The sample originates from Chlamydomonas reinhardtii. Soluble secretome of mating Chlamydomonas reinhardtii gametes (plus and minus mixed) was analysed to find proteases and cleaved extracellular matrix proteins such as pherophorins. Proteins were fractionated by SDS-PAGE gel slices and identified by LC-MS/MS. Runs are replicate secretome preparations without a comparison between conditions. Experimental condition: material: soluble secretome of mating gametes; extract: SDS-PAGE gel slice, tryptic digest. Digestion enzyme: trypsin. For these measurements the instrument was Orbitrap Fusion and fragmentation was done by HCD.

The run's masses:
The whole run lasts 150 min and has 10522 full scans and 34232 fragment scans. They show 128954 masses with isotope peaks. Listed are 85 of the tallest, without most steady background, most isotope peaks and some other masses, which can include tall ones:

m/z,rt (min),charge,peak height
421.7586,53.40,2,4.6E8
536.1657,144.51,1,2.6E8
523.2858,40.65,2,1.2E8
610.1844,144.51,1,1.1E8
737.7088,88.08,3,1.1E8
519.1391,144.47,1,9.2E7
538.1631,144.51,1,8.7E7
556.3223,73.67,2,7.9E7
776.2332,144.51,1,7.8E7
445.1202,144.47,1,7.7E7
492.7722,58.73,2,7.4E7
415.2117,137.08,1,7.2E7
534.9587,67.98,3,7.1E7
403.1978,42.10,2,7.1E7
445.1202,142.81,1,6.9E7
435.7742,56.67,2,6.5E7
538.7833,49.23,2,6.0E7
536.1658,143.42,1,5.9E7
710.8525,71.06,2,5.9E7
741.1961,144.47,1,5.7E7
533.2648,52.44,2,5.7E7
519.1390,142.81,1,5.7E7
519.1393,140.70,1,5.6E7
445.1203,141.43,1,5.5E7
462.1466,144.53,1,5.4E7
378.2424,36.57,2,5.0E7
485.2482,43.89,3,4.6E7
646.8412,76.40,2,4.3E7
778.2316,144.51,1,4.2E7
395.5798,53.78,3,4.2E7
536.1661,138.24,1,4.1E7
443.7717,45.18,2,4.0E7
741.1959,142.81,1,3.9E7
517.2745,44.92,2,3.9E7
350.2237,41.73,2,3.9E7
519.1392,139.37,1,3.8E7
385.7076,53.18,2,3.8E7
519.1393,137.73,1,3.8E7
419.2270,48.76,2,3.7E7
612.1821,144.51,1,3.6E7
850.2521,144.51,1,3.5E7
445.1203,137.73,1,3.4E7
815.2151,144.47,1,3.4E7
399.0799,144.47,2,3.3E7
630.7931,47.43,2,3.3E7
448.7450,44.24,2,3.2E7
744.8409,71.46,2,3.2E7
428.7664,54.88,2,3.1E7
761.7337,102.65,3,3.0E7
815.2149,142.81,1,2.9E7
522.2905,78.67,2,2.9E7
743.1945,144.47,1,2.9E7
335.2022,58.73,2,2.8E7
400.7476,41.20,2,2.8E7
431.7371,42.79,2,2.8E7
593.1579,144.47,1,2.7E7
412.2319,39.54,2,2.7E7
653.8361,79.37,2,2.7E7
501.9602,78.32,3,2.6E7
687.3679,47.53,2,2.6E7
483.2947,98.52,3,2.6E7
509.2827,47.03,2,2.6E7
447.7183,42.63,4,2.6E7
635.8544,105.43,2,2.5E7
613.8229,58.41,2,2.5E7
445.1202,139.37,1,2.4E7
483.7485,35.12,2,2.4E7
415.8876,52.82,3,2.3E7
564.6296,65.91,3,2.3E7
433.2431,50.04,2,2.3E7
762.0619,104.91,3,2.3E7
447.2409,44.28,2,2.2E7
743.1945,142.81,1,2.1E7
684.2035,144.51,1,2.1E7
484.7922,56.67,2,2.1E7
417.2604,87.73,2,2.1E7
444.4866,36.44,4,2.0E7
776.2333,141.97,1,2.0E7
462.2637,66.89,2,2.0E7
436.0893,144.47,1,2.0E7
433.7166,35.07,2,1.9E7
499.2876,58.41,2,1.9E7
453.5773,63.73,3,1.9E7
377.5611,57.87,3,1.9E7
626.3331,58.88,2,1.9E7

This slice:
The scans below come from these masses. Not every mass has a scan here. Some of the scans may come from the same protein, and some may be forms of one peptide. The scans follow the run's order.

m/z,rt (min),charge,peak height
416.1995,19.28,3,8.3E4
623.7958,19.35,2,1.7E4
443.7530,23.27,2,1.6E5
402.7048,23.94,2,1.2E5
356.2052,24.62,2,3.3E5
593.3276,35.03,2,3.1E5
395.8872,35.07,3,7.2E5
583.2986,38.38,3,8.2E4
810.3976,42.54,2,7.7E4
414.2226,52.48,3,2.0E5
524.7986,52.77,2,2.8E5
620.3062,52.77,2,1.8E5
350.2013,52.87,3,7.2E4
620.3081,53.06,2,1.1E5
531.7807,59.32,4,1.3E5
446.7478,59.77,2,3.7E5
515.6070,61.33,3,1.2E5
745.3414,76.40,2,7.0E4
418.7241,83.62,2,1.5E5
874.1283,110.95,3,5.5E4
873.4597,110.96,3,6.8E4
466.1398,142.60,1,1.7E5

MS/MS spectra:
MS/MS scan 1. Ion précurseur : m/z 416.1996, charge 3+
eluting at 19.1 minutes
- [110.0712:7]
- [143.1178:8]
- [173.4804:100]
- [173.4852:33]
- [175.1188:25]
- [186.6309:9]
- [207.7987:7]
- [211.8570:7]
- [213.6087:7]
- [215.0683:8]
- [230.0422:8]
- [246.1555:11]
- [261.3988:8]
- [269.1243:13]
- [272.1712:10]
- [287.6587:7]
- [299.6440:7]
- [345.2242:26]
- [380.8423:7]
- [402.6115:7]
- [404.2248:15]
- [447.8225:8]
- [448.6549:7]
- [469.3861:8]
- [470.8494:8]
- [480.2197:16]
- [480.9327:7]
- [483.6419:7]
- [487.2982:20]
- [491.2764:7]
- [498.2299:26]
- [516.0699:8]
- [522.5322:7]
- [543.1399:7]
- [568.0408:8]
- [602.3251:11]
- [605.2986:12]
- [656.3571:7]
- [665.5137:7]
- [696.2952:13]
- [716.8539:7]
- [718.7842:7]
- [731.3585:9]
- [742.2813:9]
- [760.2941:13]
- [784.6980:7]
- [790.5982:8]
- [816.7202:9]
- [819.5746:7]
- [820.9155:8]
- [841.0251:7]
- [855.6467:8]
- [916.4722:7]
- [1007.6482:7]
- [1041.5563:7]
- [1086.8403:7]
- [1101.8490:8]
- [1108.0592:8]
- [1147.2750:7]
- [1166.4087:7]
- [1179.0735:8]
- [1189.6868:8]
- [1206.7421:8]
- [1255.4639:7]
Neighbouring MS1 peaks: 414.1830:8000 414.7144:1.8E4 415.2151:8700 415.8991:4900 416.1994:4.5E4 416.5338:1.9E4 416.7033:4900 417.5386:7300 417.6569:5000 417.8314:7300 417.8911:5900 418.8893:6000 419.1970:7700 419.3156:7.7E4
Peaks accounted for:
- 175.1188: y1+ +R
- 246.1555: y2+ +A
- 345.2242: y3+ +V
- 487.2982: y5+ +AA
- 602.3251: y6+ +D
- 498.2299: b4+
- 760.2941: b6+ +M[Oxidation]D
- 269.1243: b2-NH3+
- 480.2197: b4-H2O+
- 696.2952: b6-CH4SO+
- 742.2813: b6-H2O+
Top hit: ERPDM[Oxidation]DAAVAR - 0.99
Source protein: enoyl-[acyl-carrier-protein] reductase (CHLRE_01g035350v5, A0A2K3E708)

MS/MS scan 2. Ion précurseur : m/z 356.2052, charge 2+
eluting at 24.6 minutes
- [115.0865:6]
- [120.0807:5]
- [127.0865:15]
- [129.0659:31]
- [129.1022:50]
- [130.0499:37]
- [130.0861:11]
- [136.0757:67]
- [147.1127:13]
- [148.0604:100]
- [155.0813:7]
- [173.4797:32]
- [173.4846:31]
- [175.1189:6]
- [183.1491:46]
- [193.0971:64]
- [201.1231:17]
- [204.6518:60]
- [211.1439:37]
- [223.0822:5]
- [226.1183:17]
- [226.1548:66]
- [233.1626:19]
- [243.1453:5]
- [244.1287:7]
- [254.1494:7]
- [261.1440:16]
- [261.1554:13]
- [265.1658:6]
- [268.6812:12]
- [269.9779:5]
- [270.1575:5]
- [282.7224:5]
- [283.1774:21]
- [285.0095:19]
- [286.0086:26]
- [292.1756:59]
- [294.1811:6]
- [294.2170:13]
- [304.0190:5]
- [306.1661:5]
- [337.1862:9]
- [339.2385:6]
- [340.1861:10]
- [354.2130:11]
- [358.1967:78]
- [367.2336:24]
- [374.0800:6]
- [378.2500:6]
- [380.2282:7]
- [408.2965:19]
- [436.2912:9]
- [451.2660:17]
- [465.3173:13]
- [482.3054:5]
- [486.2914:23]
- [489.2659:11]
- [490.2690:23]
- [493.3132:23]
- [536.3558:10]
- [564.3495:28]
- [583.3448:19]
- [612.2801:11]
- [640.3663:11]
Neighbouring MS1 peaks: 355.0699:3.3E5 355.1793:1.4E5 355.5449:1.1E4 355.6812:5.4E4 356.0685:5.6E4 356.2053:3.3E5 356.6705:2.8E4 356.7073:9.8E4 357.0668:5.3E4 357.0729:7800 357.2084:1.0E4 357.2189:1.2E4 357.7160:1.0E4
Peaks accounted for:
- 148.0604: y1+ +E
- 261.1440: y2+ +L
- 358.1967: y3+ +P
- 486.2914: y4+ +K
- 583.3448: y5+ +P
- 292.1756: y5++
- 640.3663: y6+ +G
- 129.0659: b2+ +AG
- 226.1183: b3+ +P
- 354.2130: b4+ +K
- 451.2660: b5+ +P
- 564.3495: b6+ +L
- 130.0499: y1-H2O+
- 340.1861: y3-H2O+
- 337.1862: b4-NH3+
- 536.3558: a6+
- 283.1774: internal-GPK
- 339.2385: internal-KPL
- 380.2282: internal-GPKP
- 436.2912: internal-PKPL
Top hit: AGPKPLE - 0.99
Source protein: Plastid lipid-associated protein/fibrillin conserved domain-containing protein (CHLRE_03g189300v5, A8IRT4)

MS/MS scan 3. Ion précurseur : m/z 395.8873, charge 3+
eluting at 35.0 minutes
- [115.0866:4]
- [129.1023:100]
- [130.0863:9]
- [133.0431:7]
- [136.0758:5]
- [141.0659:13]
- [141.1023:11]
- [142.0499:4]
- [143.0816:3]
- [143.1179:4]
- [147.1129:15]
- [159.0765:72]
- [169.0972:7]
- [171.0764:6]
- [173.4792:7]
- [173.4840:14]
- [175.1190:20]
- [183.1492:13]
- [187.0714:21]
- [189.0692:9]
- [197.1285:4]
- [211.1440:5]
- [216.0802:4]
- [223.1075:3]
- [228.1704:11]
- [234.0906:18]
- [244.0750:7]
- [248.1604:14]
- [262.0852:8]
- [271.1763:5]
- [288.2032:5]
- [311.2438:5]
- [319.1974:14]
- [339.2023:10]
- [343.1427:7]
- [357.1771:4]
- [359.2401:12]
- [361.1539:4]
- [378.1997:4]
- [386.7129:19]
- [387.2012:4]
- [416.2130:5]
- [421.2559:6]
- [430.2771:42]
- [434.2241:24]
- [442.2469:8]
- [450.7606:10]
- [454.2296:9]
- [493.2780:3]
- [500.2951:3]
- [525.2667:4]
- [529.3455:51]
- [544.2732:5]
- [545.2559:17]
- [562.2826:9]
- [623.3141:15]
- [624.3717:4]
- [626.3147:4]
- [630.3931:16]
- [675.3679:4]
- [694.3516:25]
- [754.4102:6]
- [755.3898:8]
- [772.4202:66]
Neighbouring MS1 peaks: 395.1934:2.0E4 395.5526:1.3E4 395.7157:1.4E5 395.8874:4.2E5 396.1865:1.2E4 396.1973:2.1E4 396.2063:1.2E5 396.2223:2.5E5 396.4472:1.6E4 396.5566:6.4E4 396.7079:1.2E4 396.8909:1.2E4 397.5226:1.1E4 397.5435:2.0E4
Peaks accounted for:
- 147.1129: y1+ +K
- 248.1604: y2+ +T
- 319.1974: y3+ +A
- 434.2241: y4+ +D
- 562.2826: y5+ +Q
- 675.3679: y6+ +L
- 772.4202: y7+ +P
- 386.7129: y7++
- 450.7606: y8++ +K
- 500.2951: y9++ +V
- 187.0714: b2+ +DA
- 624.3717: b6+
- 129.1023: y1-H2O+
- 130.0863: y1-NH3+
- 416.2130: y4-H2O+
- 544.2732: y5-H2O+
- 545.2559: y5-NH3+
- 754.4102: y7-H2O+
- 755.3898: y7-NH3+
- 378.1997: y7-NH3++
- 442.2469: y8-NH3++
- 493.2780: b5-H2O+
- 159.0765: a2+
- 339.2023: internal-PLQ
- 357.1771: internal-LQD
- 454.2296: internal-PLQD
- 525.2667: internal-PLQDA
- 626.3147: internal-PLQDAT
Top hit: DAVKPLQDATK - 0.99
Source protein: Plastid lipid-associated protein/fibrillin conserved domain-containing protein (CHLRE_03g189300v5, A8IRT4)
Further peaks fit a co-eluting peptide: C[Carbamidomethyl]TVAALR, 2+, precursor 395.72. Ions: y1+ 175.1190, b2+ 262.0852, y2+ 288.2032, y3+ 359.2401, b3+ 361.1539, y4+ 430.2771, y5+ 529.3455, y6+ 630.3931

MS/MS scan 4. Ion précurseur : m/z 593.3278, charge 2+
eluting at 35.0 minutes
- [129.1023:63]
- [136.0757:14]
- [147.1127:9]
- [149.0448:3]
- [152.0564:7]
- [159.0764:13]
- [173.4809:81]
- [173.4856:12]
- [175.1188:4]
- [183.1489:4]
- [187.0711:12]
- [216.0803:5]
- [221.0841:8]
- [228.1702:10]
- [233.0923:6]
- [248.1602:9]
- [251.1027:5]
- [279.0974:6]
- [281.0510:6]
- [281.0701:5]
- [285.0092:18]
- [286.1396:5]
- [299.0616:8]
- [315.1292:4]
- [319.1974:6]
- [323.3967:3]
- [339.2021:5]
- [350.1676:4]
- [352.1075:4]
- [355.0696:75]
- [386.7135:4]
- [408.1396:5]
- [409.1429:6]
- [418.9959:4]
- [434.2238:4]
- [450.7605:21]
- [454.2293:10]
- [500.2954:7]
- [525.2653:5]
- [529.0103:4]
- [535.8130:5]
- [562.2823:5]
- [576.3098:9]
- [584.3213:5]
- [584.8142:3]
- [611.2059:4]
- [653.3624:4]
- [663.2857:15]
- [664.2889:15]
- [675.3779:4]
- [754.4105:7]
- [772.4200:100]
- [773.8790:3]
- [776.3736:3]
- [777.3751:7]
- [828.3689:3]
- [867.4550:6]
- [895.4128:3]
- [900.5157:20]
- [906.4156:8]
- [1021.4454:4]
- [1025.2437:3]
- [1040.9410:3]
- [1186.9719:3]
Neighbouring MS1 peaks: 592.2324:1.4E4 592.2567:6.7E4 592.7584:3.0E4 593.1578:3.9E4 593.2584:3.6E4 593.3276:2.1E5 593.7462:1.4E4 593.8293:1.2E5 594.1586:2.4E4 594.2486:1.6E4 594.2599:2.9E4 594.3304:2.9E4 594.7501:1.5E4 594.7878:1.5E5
The same neutral mass as scan 3, at another charge and at about the same time. Shared peaks include that scan's y2+, y3+, y4+, y5+, y7+, y7++, y8++ and y9++.
Peaks accounted for:
- 147.1127: y1+ +K
- 248.1602: y2+ +T
- 319.1974: y3+ +A
- 434.2238: y4+ +D
- 562.2823: y5+ +Q
- 772.4200: y7+ +PL
- 386.7135: y7++
- 900.5157: y8+ +K
- 450.7605: y8++
- 500.2954: y9++ +V
- 535.8130: y10++ +A
- 187.0711: b2+ +DA
- 286.1396: b3+ +V
- 867.4550: b8+
- 129.1023: y1-H2O+
- 754.4105: y7-H2O+
- 159.0764: a2+
- 584.3213: precursor-H2O++
- 584.8142: precursor-NH3++
- 315.1292: internal-QDA
- 339.2021: internal-PLQ
- 454.2293: internal-PLQD
- 525.2653: internal-PLQDA
Top hit: DAVKPLQDATK - 0.99
Source protein: Plastid lipid-associated protein/fibrillin conserved domain-containing protein (CHLRE_03g189300v5, A8IRT4)

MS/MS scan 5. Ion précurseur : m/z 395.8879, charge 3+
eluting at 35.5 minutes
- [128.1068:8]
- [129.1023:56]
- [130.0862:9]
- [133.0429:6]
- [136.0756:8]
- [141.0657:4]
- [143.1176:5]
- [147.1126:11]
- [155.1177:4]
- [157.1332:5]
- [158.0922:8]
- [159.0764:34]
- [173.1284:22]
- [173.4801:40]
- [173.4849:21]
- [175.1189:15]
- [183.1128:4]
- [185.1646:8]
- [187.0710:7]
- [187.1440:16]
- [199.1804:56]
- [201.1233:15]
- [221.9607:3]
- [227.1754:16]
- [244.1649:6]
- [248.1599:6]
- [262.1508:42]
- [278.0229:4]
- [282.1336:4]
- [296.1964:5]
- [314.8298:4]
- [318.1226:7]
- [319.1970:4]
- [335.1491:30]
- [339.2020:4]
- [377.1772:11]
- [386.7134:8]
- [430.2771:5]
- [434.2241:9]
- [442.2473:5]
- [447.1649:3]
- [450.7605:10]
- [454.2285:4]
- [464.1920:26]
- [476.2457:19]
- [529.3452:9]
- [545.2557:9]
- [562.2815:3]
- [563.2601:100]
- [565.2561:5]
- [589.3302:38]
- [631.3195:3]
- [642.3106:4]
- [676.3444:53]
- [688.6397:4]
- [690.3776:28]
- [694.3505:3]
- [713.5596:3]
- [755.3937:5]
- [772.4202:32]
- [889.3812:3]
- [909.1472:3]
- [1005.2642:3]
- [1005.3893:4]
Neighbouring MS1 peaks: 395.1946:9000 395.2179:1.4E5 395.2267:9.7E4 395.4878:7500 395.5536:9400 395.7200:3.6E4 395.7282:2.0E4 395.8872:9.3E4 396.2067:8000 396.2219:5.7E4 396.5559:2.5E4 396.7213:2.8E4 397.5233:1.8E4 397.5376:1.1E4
The same neutral mass as scan 4, at another charge. The peaks in common include scan 4's y1+, y2+, y3+, y4+, y5+, y7+, y7++ and y8++.
Peaks accounted for:
- 147.1126: y1+ +K
- 248.1599: y2+ +T
- 319.1970: y3+ +A
- 434.2241: y4+ +D
- 562.2815: y5+ +Q
- 772.4202: y7+ +PL
- 386.7134: y7++
- 450.7605: y8++ +K
- 187.0710: b2+ +DA
- 129.1023: y1-H2O+
- 130.0862: y1-NH3+
- 545.2557: y5-NH3+
- 755.3937: y7-NH3+
- 442.2473: y8-NH3++
- 159.0764: a2+
Top hit: DAVKPLQDATK - 0.99
Source protein: Plastid lipid-associated protein/fibrillin conserved domain-containing protein (CHLRE_03g189300v5, A8IRT4)

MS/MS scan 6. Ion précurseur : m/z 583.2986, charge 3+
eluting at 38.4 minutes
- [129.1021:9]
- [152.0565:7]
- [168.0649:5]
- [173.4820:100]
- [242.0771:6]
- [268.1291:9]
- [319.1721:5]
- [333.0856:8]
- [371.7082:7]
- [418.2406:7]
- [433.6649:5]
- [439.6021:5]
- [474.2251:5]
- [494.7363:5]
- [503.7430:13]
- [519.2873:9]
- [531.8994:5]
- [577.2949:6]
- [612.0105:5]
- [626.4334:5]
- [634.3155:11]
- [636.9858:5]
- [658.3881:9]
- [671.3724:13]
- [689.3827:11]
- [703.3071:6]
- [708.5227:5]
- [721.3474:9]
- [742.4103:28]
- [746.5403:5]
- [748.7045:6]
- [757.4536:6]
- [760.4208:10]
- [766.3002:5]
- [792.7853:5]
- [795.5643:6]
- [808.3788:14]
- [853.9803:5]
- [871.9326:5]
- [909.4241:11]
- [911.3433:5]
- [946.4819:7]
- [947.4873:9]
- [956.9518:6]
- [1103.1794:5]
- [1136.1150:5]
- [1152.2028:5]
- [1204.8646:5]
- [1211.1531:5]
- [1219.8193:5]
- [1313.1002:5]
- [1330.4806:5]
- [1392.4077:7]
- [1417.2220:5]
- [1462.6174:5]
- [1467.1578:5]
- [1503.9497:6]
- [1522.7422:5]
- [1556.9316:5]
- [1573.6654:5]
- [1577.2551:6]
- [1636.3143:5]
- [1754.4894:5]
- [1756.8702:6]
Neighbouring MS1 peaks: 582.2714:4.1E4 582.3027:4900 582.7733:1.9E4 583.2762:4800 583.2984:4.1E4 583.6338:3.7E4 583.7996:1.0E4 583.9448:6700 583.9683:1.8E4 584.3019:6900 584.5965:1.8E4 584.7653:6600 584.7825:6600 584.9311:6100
Peaks accounted for:
- 319.1721: y3+ +SGR
- 418.2406: y4+ +V
- 519.2873: y5+ +T
- 634.3155: y6+ +D
- 721.3474: y7+ +S
- 808.3788: y8+ +S
- 909.4241: y9+ +T
- 503.7430: y10++ +P
- 671.3724: b7+
- 742.4103: b8+ +A
- 371.7082: b8++
- 494.7363: y10-H2O++
- 577.2949: precursor-H2O+++
Top hit: KLSAAAEAPTSSDTVSGR - 0.99
Source protein: GCVT N-terminal domain-containing protein (CHLRE_12g552850v5, A0A2K3D614)
Further peaks fit a co-eluting peptide: GC[Carbamidomethyl]DAAAIEAASK, 2+, precursor 582.27. Ions: b3+ 333.0856, y7+ 689.3827, y8+ 760.4208, y10+ 946.4819

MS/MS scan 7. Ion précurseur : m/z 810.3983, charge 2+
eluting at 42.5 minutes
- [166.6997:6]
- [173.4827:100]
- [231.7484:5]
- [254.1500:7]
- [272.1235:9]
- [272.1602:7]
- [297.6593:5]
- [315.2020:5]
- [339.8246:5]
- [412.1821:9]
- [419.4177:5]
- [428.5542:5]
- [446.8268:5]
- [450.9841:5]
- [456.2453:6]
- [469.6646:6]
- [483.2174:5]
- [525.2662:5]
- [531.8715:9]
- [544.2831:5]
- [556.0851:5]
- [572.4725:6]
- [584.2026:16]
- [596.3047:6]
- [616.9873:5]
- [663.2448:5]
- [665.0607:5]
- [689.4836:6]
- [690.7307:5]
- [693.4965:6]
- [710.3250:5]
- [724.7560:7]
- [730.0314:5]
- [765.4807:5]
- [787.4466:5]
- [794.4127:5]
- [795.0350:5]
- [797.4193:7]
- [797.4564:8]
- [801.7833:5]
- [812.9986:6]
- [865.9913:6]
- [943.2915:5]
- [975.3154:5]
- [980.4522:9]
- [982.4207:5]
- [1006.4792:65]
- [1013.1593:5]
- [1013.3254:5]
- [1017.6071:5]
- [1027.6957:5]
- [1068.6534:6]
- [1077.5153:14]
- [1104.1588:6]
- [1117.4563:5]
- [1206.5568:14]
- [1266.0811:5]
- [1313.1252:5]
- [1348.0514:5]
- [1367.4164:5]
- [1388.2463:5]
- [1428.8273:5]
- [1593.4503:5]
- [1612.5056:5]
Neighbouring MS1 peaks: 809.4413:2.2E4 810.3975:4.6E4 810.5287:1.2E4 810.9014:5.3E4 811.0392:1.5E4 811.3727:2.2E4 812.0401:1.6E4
Peaks accounted for:
- 1006.4792: y10+
- 1077.5153: y11+ +A
- 1206.5568: y12+ +E
- 272.1602: b3+ +LSA
- 254.1500: b3-H2O+
- 525.2662: b6-H2O+
- 596.3047: b7-H2O+
- 272.1235: internal-AAE
Top hit: LSAAAEAPTSSDTVSGR - 0.90
Source protein: GCVT N-terminal domain-containing protein (CHLRE_12g552850v5, A0A2K3D614)

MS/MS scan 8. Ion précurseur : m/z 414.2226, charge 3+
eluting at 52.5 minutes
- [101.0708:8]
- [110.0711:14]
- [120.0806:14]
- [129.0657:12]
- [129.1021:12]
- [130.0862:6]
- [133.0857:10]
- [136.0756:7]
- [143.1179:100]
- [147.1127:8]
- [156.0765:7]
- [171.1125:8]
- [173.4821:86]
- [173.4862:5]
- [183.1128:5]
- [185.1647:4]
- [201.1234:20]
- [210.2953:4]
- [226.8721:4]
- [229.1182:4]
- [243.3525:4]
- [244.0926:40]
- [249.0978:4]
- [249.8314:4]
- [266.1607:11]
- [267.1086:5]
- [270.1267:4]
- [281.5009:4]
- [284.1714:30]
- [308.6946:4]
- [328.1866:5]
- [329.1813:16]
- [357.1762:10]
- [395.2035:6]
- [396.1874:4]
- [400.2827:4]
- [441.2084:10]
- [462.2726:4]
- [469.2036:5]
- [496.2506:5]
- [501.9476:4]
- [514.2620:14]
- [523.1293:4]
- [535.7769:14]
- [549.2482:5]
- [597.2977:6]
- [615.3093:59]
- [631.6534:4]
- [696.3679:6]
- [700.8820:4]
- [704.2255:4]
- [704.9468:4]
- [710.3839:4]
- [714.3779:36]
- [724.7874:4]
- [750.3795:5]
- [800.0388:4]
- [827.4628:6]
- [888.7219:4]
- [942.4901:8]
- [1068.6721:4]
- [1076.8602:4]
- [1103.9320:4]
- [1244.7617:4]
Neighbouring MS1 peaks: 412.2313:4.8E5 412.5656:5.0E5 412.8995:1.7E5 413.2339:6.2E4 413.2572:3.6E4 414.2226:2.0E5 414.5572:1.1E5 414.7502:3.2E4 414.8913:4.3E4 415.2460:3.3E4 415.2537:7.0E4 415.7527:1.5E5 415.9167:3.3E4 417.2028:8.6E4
Peaks accounted for:
- 147.1127: y1+ +K
- 284.1714: y2+ +H
- 514.2620: y4+ +TE
- 615.3093: y5+ +T
- 714.3779: y6+ +V
- 827.4628: y7+ +L
- 942.4901: y8+ +D
- 535.7769: y10++ +GA
- 171.1125: b2+ +GL
- 129.1021: y1-H2O+
- 130.0862: y1-NH3+
- 266.1607: y2-H2O+
- 395.2035: y3-H2O+
- 496.2506: y4-H2O+
- 597.2977: y5-H2O+
- 696.3679: y6-H2O+
- 396.1874: b5-H2O+
- 143.1179: a2+
- 101.0708: internal-GA-CO
- 129.0657: internal-GA
- 183.1128: internal-VT-H2O
- 201.1234: internal-VT
- 229.1182: internal-DL
- 244.0926: internal-GAD
- 249.0978: internal-EH-H2O
- 267.1086: internal-EH
- 328.1866: internal-DLV
- 357.1762: internal-LGAD
- 469.2036: internal-TTEH
- 110.0711: imm(H)
Top hit: GLGADLVTTEHK - 0.99
Source protein: enoyl-[acyl-carrier-protein] reductase (CHLRE_01g035350v5, A0A2K3E708)

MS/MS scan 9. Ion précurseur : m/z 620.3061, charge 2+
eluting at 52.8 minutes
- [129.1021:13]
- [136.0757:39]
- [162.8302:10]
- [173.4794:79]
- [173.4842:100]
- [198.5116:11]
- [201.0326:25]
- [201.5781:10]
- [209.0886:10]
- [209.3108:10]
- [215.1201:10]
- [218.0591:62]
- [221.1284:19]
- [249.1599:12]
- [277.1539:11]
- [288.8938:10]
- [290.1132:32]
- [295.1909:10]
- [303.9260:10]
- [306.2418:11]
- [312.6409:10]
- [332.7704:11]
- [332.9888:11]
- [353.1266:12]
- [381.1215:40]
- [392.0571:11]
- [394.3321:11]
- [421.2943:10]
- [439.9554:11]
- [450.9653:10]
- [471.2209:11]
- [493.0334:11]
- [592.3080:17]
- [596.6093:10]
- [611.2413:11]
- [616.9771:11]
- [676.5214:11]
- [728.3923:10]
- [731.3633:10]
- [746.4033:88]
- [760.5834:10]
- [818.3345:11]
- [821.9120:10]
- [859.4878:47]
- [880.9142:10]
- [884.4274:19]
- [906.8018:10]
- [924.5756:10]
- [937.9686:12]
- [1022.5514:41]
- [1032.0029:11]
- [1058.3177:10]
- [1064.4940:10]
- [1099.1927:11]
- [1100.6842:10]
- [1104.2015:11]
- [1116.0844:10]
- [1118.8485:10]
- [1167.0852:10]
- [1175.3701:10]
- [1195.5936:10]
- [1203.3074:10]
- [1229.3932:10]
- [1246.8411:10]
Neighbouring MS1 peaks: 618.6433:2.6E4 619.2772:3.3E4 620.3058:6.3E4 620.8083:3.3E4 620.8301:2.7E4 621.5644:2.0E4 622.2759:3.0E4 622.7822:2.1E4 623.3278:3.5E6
Peaks accounted for:
- 746.4033: y7+
- 859.4878: y8+ +I
- 1022.5514: y9+ +Y
- 218.0591: b2+ +GC[Carbamidomethyl]
- 381.1215: b3+ +Y
- 129.1021: y1-H2O+
- 728.3923: y7-H2O+
- 353.1266: a3+
- 136.0757: imm(Y)
Top hit: GC[Carbamidomethyl]YIGQETLAK - 0.90
Source protein: GCVT N-terminal domain-containing protein (CHLRE_12g552850v5, A0A2K3D614)

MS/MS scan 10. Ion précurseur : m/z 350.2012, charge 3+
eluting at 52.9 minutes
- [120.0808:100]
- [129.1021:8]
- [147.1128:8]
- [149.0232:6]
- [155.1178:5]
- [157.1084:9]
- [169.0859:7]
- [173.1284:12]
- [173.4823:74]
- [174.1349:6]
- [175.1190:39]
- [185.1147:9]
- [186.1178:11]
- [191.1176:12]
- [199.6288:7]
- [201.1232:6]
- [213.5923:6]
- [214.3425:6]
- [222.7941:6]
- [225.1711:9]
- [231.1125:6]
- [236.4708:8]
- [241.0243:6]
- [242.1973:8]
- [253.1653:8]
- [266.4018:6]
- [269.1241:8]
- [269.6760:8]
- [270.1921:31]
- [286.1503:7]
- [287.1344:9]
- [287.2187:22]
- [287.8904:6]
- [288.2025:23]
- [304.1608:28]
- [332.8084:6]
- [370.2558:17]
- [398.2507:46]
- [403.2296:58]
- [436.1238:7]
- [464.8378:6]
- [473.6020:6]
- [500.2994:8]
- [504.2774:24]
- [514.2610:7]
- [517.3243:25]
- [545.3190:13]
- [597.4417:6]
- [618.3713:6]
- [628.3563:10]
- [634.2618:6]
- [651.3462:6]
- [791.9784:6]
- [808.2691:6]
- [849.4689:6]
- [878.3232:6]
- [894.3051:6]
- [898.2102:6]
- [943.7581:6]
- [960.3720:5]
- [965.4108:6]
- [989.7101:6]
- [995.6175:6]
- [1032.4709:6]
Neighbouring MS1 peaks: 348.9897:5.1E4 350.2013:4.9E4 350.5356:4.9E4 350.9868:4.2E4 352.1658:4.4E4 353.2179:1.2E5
Peaks accounted for:
- 175.1190: y1+ +R
- 304.1608: y2+ +E
- 403.2296: y3+ +V
- 504.2774: y4+ +T
- 651.3462: y5+ +F
- 270.1921: b2+ +RL
- 398.2507: b3+ +Q
- 199.6288: b3++
- 545.3190: b4+ +F
- 157.1084: y1-H2O+
- 286.1503: y2-H2O+
- 287.1344: y2-NH3+
- 253.1653: b2-NH3+
- 191.1176: b3-NH3++
- 628.3563: b5-H2O+
- 242.1973: a2+
- 370.2558: a3+
- 517.3243: a4+
- 173.1284: internal-TV-CO
- 201.1232: internal-TV
- 120.0808: imm(F)
Top hit: RLQFTVER - 0.99
Source protein: Plastid lipid-associated protein/fibrillin conserved domain-containing protein (CHLRE_03g189300v5, A8IRT4)

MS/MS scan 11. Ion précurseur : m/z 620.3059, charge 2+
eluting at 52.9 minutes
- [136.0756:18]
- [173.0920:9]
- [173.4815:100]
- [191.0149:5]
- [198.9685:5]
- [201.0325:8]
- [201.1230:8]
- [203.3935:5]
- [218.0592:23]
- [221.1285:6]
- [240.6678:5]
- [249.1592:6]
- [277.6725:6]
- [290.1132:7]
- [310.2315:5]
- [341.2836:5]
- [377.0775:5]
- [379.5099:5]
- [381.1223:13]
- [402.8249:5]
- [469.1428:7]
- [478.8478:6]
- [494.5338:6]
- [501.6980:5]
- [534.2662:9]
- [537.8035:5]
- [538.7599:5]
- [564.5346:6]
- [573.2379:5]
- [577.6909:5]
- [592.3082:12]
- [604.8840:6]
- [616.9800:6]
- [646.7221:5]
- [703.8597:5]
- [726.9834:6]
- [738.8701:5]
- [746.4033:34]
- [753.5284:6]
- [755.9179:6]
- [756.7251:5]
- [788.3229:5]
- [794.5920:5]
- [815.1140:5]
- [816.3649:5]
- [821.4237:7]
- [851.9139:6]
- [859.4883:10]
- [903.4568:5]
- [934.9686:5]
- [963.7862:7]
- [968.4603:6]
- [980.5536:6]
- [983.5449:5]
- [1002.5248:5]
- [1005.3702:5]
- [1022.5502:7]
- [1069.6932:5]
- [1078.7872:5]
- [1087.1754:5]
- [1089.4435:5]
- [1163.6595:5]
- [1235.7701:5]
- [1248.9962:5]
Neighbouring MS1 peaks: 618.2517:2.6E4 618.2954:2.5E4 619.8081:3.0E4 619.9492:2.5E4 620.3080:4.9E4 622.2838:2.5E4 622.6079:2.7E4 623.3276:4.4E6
Same precursor as scan 9 and at about the same time. Shared peaks include scan 9's b2+, b3+, y7+, y8+ and y9+.
Peaks accounted for:
- 746.4033: y7+
- 859.4883: y8+ +I
- 1022.5502: y9+ +Y
- 218.0592: b2+ +GC[Carbamidomethyl]
- 381.1223: b3+ +Y
- 201.1230: y2-NH3+
- 136.0756: imm(Y)
Top hit: GC[Carbamidomethyl]YIGQETLAK - 0.90
Source protein: GCVT N-terminal domain-containing protein (CHLRE_12g552850v5, A0A2K3D614)

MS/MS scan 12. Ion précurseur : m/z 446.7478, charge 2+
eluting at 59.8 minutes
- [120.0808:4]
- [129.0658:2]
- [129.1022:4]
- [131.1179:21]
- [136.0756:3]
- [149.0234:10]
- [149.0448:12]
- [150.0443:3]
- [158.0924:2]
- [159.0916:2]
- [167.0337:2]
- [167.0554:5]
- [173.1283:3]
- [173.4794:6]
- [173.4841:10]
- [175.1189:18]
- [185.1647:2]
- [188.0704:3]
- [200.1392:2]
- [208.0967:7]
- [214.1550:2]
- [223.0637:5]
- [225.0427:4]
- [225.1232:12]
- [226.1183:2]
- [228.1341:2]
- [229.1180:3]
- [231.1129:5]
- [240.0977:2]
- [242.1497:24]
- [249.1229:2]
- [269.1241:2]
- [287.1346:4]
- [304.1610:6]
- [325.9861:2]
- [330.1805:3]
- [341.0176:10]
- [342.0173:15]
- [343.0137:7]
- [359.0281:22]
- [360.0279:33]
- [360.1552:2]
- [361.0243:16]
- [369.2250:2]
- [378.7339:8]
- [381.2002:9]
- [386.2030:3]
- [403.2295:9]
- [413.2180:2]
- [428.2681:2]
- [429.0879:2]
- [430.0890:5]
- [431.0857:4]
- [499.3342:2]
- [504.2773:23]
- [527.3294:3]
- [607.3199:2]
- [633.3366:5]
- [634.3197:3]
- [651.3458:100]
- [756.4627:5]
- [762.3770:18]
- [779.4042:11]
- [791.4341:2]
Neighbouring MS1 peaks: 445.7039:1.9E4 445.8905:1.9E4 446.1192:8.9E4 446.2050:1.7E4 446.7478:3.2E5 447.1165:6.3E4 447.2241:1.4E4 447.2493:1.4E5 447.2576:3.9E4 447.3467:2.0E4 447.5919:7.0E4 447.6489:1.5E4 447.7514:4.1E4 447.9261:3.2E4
Against scan 10, this peptide measures about 156.10 Da lighter. Recurring here: scan 10's y1+, y2+, y3+, y4+ and y5+. Shifted by that mass: that scan's b3+ to 242.1497 (b2+ here).
Peaks accounted for:
- 175.1189: y1+ +R
- 304.1610: y2+ +E
- 403.2295: y3+ +V
- 504.2773: y4+ +T
- 651.3458: y5+ +F
- 779.4042: y6+ +Q
- 242.1497: b2+ +LQ
- 158.0924: y1-NH3+
- 287.1346: y2-NH3+
- 386.2030: y3-NH3+
- 633.3366: y5-H2O+
- 634.3197: y5-NH3+
- 762.3770: y6-NH3+
- 381.2002: y6-H2O++
- 225.1232: b2-NH3+
- 214.1550: a2+
- 229.1180: internal-VE
- 231.1129: internal-FT-H2O
- 249.1229: internal-FT
- 120.0808: imm(F)
Top hit: LQFTVER - 0.99
Source protein: Plastid lipid-associated protein/fibrillin conserved domain-containing protein (CHLRE_03g189300v5, A8IRT4)

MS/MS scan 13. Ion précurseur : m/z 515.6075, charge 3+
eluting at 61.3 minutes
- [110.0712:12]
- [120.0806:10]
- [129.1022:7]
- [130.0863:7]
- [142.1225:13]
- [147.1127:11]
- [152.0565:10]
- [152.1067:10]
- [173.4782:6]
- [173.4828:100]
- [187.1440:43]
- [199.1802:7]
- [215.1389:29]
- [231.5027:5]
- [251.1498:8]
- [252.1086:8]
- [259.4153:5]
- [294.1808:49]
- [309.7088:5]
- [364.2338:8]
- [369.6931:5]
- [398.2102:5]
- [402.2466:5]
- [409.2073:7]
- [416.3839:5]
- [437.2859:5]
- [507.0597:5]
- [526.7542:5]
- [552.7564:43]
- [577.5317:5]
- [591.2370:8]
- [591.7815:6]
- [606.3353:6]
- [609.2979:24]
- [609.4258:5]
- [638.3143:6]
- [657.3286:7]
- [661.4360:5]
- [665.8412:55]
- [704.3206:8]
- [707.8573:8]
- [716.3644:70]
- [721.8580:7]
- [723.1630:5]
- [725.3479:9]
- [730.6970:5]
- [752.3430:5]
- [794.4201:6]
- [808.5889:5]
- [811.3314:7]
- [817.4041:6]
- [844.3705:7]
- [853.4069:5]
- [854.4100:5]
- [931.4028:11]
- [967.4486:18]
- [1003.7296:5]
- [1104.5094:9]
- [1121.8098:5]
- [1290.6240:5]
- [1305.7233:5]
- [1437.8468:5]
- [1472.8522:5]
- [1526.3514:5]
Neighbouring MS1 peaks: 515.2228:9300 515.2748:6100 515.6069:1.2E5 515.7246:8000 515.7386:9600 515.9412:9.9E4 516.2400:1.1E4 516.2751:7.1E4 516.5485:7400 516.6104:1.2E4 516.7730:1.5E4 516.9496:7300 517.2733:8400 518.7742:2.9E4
Peaks accounted for:
- 147.1127: y1+ +K
- 294.1808: y2+ +F
- 409.2073: y3+ +D
- 638.3143: y5+ +TQ
- 725.3479: y6+ +S
- 853.4069: y7+ +Q
- 967.4486: y8+ +N
- 1104.5094: y9+ +H
- 552.7564: y9++
- 609.2979: y10++ +L
- 665.8412: y11++ +L
- 716.3644: y12++ +T
- 215.1389: b2+ +LT
- 129.1022: y1-H2O+
- 130.0863: y1-NH3+
- 657.3286: y11-NH3++
- 707.8573: y12-NH3++
- 187.1440: a2+
- 251.1498: internal-LH
- 252.1086: internal-HN
- 364.2338: internal-LLH
- 110.0712: imm(H)
- 120.0806: imm(F)
Top hit: LTLLHNQSTQDFK - 0.99
Source protein: GCVT N-terminal domain-containing protein (CHLRE_12g552850v5, A0A2K3D614)

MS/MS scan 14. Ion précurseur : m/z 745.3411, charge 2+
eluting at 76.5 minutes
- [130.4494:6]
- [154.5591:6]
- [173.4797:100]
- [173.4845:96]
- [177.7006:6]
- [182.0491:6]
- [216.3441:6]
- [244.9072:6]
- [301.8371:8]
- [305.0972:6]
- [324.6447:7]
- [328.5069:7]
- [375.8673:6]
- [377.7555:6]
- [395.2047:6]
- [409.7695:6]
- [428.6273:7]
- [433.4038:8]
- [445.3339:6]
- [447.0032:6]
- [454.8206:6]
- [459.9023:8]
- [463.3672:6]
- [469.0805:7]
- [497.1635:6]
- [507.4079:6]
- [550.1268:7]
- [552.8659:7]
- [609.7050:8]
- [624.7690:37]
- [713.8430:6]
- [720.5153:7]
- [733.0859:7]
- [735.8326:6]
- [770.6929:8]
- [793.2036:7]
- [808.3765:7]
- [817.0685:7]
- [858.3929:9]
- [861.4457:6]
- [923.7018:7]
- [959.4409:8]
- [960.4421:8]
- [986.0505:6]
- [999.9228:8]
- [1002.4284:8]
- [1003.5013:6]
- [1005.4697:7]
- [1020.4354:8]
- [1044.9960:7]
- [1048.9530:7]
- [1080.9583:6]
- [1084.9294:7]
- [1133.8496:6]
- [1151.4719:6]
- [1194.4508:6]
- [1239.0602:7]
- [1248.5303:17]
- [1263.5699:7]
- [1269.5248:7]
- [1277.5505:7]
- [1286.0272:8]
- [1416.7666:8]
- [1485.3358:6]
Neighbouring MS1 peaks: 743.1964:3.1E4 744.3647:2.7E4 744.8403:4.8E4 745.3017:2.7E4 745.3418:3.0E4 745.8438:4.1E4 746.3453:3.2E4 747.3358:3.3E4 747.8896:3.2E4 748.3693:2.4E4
Peaks accounted for:
- 1020.4354: y9+
- 1151.4719: y10+ +M
- 1248.5303: y11+ +P
- 624.7690: y11++
- 1002.4284: y9-H2O+
Top hit: GAIPMGTDDWEAAR - 0.60 / something else - 0.40
Source protein: GCVT N-terminal domain-containing protein (CHLRE_12g552850v5, A0A2K3D614), if the peptide is right

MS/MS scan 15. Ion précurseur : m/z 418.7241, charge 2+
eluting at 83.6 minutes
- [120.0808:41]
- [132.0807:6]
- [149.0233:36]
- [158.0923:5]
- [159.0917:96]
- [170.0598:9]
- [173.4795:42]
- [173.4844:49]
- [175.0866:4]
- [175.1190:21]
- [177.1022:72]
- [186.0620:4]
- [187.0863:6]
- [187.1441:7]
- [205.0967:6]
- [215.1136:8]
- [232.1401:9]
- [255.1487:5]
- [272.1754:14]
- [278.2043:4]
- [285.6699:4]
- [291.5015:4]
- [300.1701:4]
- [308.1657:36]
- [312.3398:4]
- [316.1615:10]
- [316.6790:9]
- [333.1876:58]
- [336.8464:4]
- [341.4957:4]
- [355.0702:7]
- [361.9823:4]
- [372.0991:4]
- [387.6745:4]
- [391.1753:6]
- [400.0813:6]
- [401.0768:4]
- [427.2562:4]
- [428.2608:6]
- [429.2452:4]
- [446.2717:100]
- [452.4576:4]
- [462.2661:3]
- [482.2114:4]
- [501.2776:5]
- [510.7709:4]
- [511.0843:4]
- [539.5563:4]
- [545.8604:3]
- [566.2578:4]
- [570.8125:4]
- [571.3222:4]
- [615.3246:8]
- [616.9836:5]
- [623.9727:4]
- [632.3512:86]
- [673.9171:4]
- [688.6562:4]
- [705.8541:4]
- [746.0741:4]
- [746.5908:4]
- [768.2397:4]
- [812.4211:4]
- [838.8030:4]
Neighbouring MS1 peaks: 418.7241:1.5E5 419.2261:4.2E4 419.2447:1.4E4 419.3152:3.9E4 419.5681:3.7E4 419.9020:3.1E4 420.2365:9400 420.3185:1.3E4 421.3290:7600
Peaks accounted for:
- 175.1190: y1+ +R
- 232.1401: y2+ +G
- 333.1876: y3+ +T
- 446.2717: y4+ +L
- 632.3512: y5+ +W
- 316.6790: y5++
- 205.0967: b2+ +GF
- 391.1753: b3+ +W
- 158.0923: y1-NH3+
- 215.1136: y2-NH3+
- 316.1615: y3-NH3+
- 428.2608: y4-H2O+
- 429.2452: y4-NH3+
- 615.3246: y5-NH3+
- 308.1657: y5-NH3++
- 187.0863: b2-H2O+
- 177.1022: a2+
- 272.1754: internal-WL-CO
- 300.1701: internal-WL
- 120.0808: imm(F)
- 159.0917: imm(W)
Top hit: GFWLTGR - 0.99
Source protein: enoyl-[acyl-carrier-protein] reductase (CHLRE_01g035350v5, A0A2K3E708)

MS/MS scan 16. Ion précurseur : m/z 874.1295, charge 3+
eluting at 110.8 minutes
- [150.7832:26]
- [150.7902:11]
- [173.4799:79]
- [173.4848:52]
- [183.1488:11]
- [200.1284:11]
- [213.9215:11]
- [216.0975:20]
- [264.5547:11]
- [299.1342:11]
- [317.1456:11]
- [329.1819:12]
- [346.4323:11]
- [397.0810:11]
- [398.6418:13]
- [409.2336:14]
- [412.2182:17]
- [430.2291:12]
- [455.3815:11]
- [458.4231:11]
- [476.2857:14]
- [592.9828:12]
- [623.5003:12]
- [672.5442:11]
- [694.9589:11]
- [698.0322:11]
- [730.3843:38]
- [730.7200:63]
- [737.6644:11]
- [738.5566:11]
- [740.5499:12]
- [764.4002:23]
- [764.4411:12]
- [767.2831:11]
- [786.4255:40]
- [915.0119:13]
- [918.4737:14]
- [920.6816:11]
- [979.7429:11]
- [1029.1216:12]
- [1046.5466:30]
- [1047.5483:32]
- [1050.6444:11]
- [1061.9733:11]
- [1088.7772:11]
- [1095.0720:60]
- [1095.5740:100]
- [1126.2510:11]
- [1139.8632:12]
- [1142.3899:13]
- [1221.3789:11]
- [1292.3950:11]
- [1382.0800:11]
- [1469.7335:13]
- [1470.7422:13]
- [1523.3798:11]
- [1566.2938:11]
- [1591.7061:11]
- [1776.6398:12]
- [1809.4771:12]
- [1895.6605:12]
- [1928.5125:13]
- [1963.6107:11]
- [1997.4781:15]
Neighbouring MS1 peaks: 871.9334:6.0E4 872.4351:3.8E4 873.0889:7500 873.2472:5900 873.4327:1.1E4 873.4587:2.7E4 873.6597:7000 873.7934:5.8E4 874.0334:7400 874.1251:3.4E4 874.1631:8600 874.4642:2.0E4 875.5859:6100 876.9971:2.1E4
Peaks accounted for:
- 786.4255: y6+
- 1469.7335: y13+
- 1046.5466: y19++
- 1095.0720: y20++ +P
- 216.0975: b3+ +SGA
- 329.1819: b4+ +L
- 430.2291: b5+ +T
- 412.2182: b5-H2O+
- 1095.5740: y20++ 13C
- 1470.7422: y13+ 13C
Top hit: SGALTPPPLAPFPLATADDPEAWKR as its M+2 isotope - 0.90
Source protein: enoyl-[acyl-carrier-protein] reductase (CHLRE_01g035350v5, A0A2K3E708)

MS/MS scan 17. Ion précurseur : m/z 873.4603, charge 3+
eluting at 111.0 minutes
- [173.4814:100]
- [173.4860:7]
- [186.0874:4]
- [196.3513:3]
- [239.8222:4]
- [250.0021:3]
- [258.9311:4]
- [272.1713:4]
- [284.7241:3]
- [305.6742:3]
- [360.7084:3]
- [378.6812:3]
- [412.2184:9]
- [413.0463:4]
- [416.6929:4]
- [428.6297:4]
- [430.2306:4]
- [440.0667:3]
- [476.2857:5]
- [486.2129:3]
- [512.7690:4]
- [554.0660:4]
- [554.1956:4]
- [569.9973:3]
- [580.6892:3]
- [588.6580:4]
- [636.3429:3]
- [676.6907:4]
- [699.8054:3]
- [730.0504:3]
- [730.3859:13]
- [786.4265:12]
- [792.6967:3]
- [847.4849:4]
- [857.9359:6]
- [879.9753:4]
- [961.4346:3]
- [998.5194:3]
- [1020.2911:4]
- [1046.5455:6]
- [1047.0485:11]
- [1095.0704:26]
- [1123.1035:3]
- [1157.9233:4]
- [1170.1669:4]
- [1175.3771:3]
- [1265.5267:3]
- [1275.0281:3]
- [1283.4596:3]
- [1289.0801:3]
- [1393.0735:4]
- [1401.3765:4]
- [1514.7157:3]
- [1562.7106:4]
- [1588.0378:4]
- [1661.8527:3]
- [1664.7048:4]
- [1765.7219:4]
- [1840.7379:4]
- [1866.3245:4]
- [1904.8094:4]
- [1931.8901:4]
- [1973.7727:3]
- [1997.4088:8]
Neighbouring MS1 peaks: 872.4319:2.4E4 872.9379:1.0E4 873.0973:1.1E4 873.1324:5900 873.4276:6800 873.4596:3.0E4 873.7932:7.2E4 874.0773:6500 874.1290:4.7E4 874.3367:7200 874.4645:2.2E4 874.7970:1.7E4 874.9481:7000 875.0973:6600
Peaks accounted for:
- 786.4265: y6+
- 1046.5455: y19++
- 1095.0704: y20++ +P
- 430.2306: b5+
- 412.2184: b5-H2O+
- 1047.0485: y19++ 13C
Top hit: SGALTPPPLAPFPLATADDPEAWKR - 0.60 / something else - 0.40
Source protein: enoyl-[acyl-carrier-protein] reductase (CHLRE_01g035350v5, A0A2K3E708), if the peptide is right

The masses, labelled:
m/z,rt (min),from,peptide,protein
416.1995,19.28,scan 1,ERPDM[Oxidation]DAAVAR,enoyl-[acyl-carrier-protein] reductase (A0A2K3E708)
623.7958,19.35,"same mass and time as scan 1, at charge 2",ERPDM[Oxidation]DAAVAR,enoyl-[acyl-carrier-protein] reductase (A0A2K3E708)
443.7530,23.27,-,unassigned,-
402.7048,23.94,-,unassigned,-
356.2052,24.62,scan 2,AGPKPLE,Plastid lipid-associated protein/fibrillin conserved domain-containing protein (A8IRT4)
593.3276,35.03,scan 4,DAVKPLQDATK,Plastid lipid-associated protein/fibrillin conserved domain-containing protein (A8IRT4)
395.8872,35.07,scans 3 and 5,DAVKPLQDATK,Plastid lipid-associated protein/fibrillin conserved domain-containing protein (A8IRT4)
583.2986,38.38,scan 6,KLSAAAEAPTSSDTVSGR,GCVT N-terminal domain-containing protein (A0A2K3D614)
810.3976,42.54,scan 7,LSAAAEAPTSSDTVSGR,GCVT N-terminal domain-containing protein (A0A2K3D614)
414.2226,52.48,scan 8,GLGADLVTTEHK,enoyl-[acyl-carrier-protein] reductase (A0A2K3E708)
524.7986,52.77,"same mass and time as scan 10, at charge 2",RLQFTVER,Plastid lipid-associated protein/fibrillin conserved domain-containing protein (A8IRT4)
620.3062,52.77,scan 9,GC[Carbamidomethyl]YIGQETLAK,GCVT N-terminal domain-containing protein (A0A2K3D614)
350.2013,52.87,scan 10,RLQFTVER,Plastid lipid-associated protein/fibrillin conserved domain-containing protein (A8IRT4)
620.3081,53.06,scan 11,GC[Carbamidomethyl]YIGQETLAK,GCVT N-terminal domain-containing protein (A0A2K3D614)
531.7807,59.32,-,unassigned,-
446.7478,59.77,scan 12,LQFTVER,Plastid lipid-associated protein/fibrillin conserved domain-containing protein (A8IRT4)
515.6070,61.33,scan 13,LTLLHNQSTQDFK,GCVT N-terminal domain-containing protein (A0A2K3D614)
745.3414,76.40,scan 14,GAIPMGTDDWEAAR (uncertain),"GCVT N-terminal domain-containing protein (A0A2K3D614), if the peptide is right"
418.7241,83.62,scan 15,GFWLTGR,enoyl-[acyl-carrier-protein] reductase (A0A2K3E708)
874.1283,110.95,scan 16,SGALTPPPLAPFPLATADDPEAWKR as its M+2 isotope,enoyl-[acyl-carrier-protein] reductase (A0A2K3E708)
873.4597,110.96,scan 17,SGALTPPPLAPFPLATADDPEAWKR (uncertain),"enoyl-[acyl-carrier-protein] reductase (A0A2K3E708), if the peptide is right"
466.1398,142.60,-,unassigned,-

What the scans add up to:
- Scans 1, 8, 15 and 16: 4 peptides of enoyl-[acyl-carrier-protein] reductase (CHLRE_01g035350v5, A0A2K3E708). These scans cover residues 186-196, 199-210, 275-281 and 304-328 of its 352 residues. Scan 17 may belong here too.
- Scans 2, 3, 4, 5, 10 and 12: 4 peptides of Plastid lipid-associated protein/fibrillin conserved domain-containing protein (CHLRE_03g189300v5, A8IRT4). These scans cover residues 202-209, 241-251 and 308-314 of its 314 residues.
- Scans 6, 7, 9, 11 and 13: 4 peptides of GCVT N-terminal domain-containing protein (CHLRE_12g552850v5, A0A2K3D614). These scans cover residues 152-164, 365-375 and 462-479 of its 521 residues. Scan 14 may belong here too.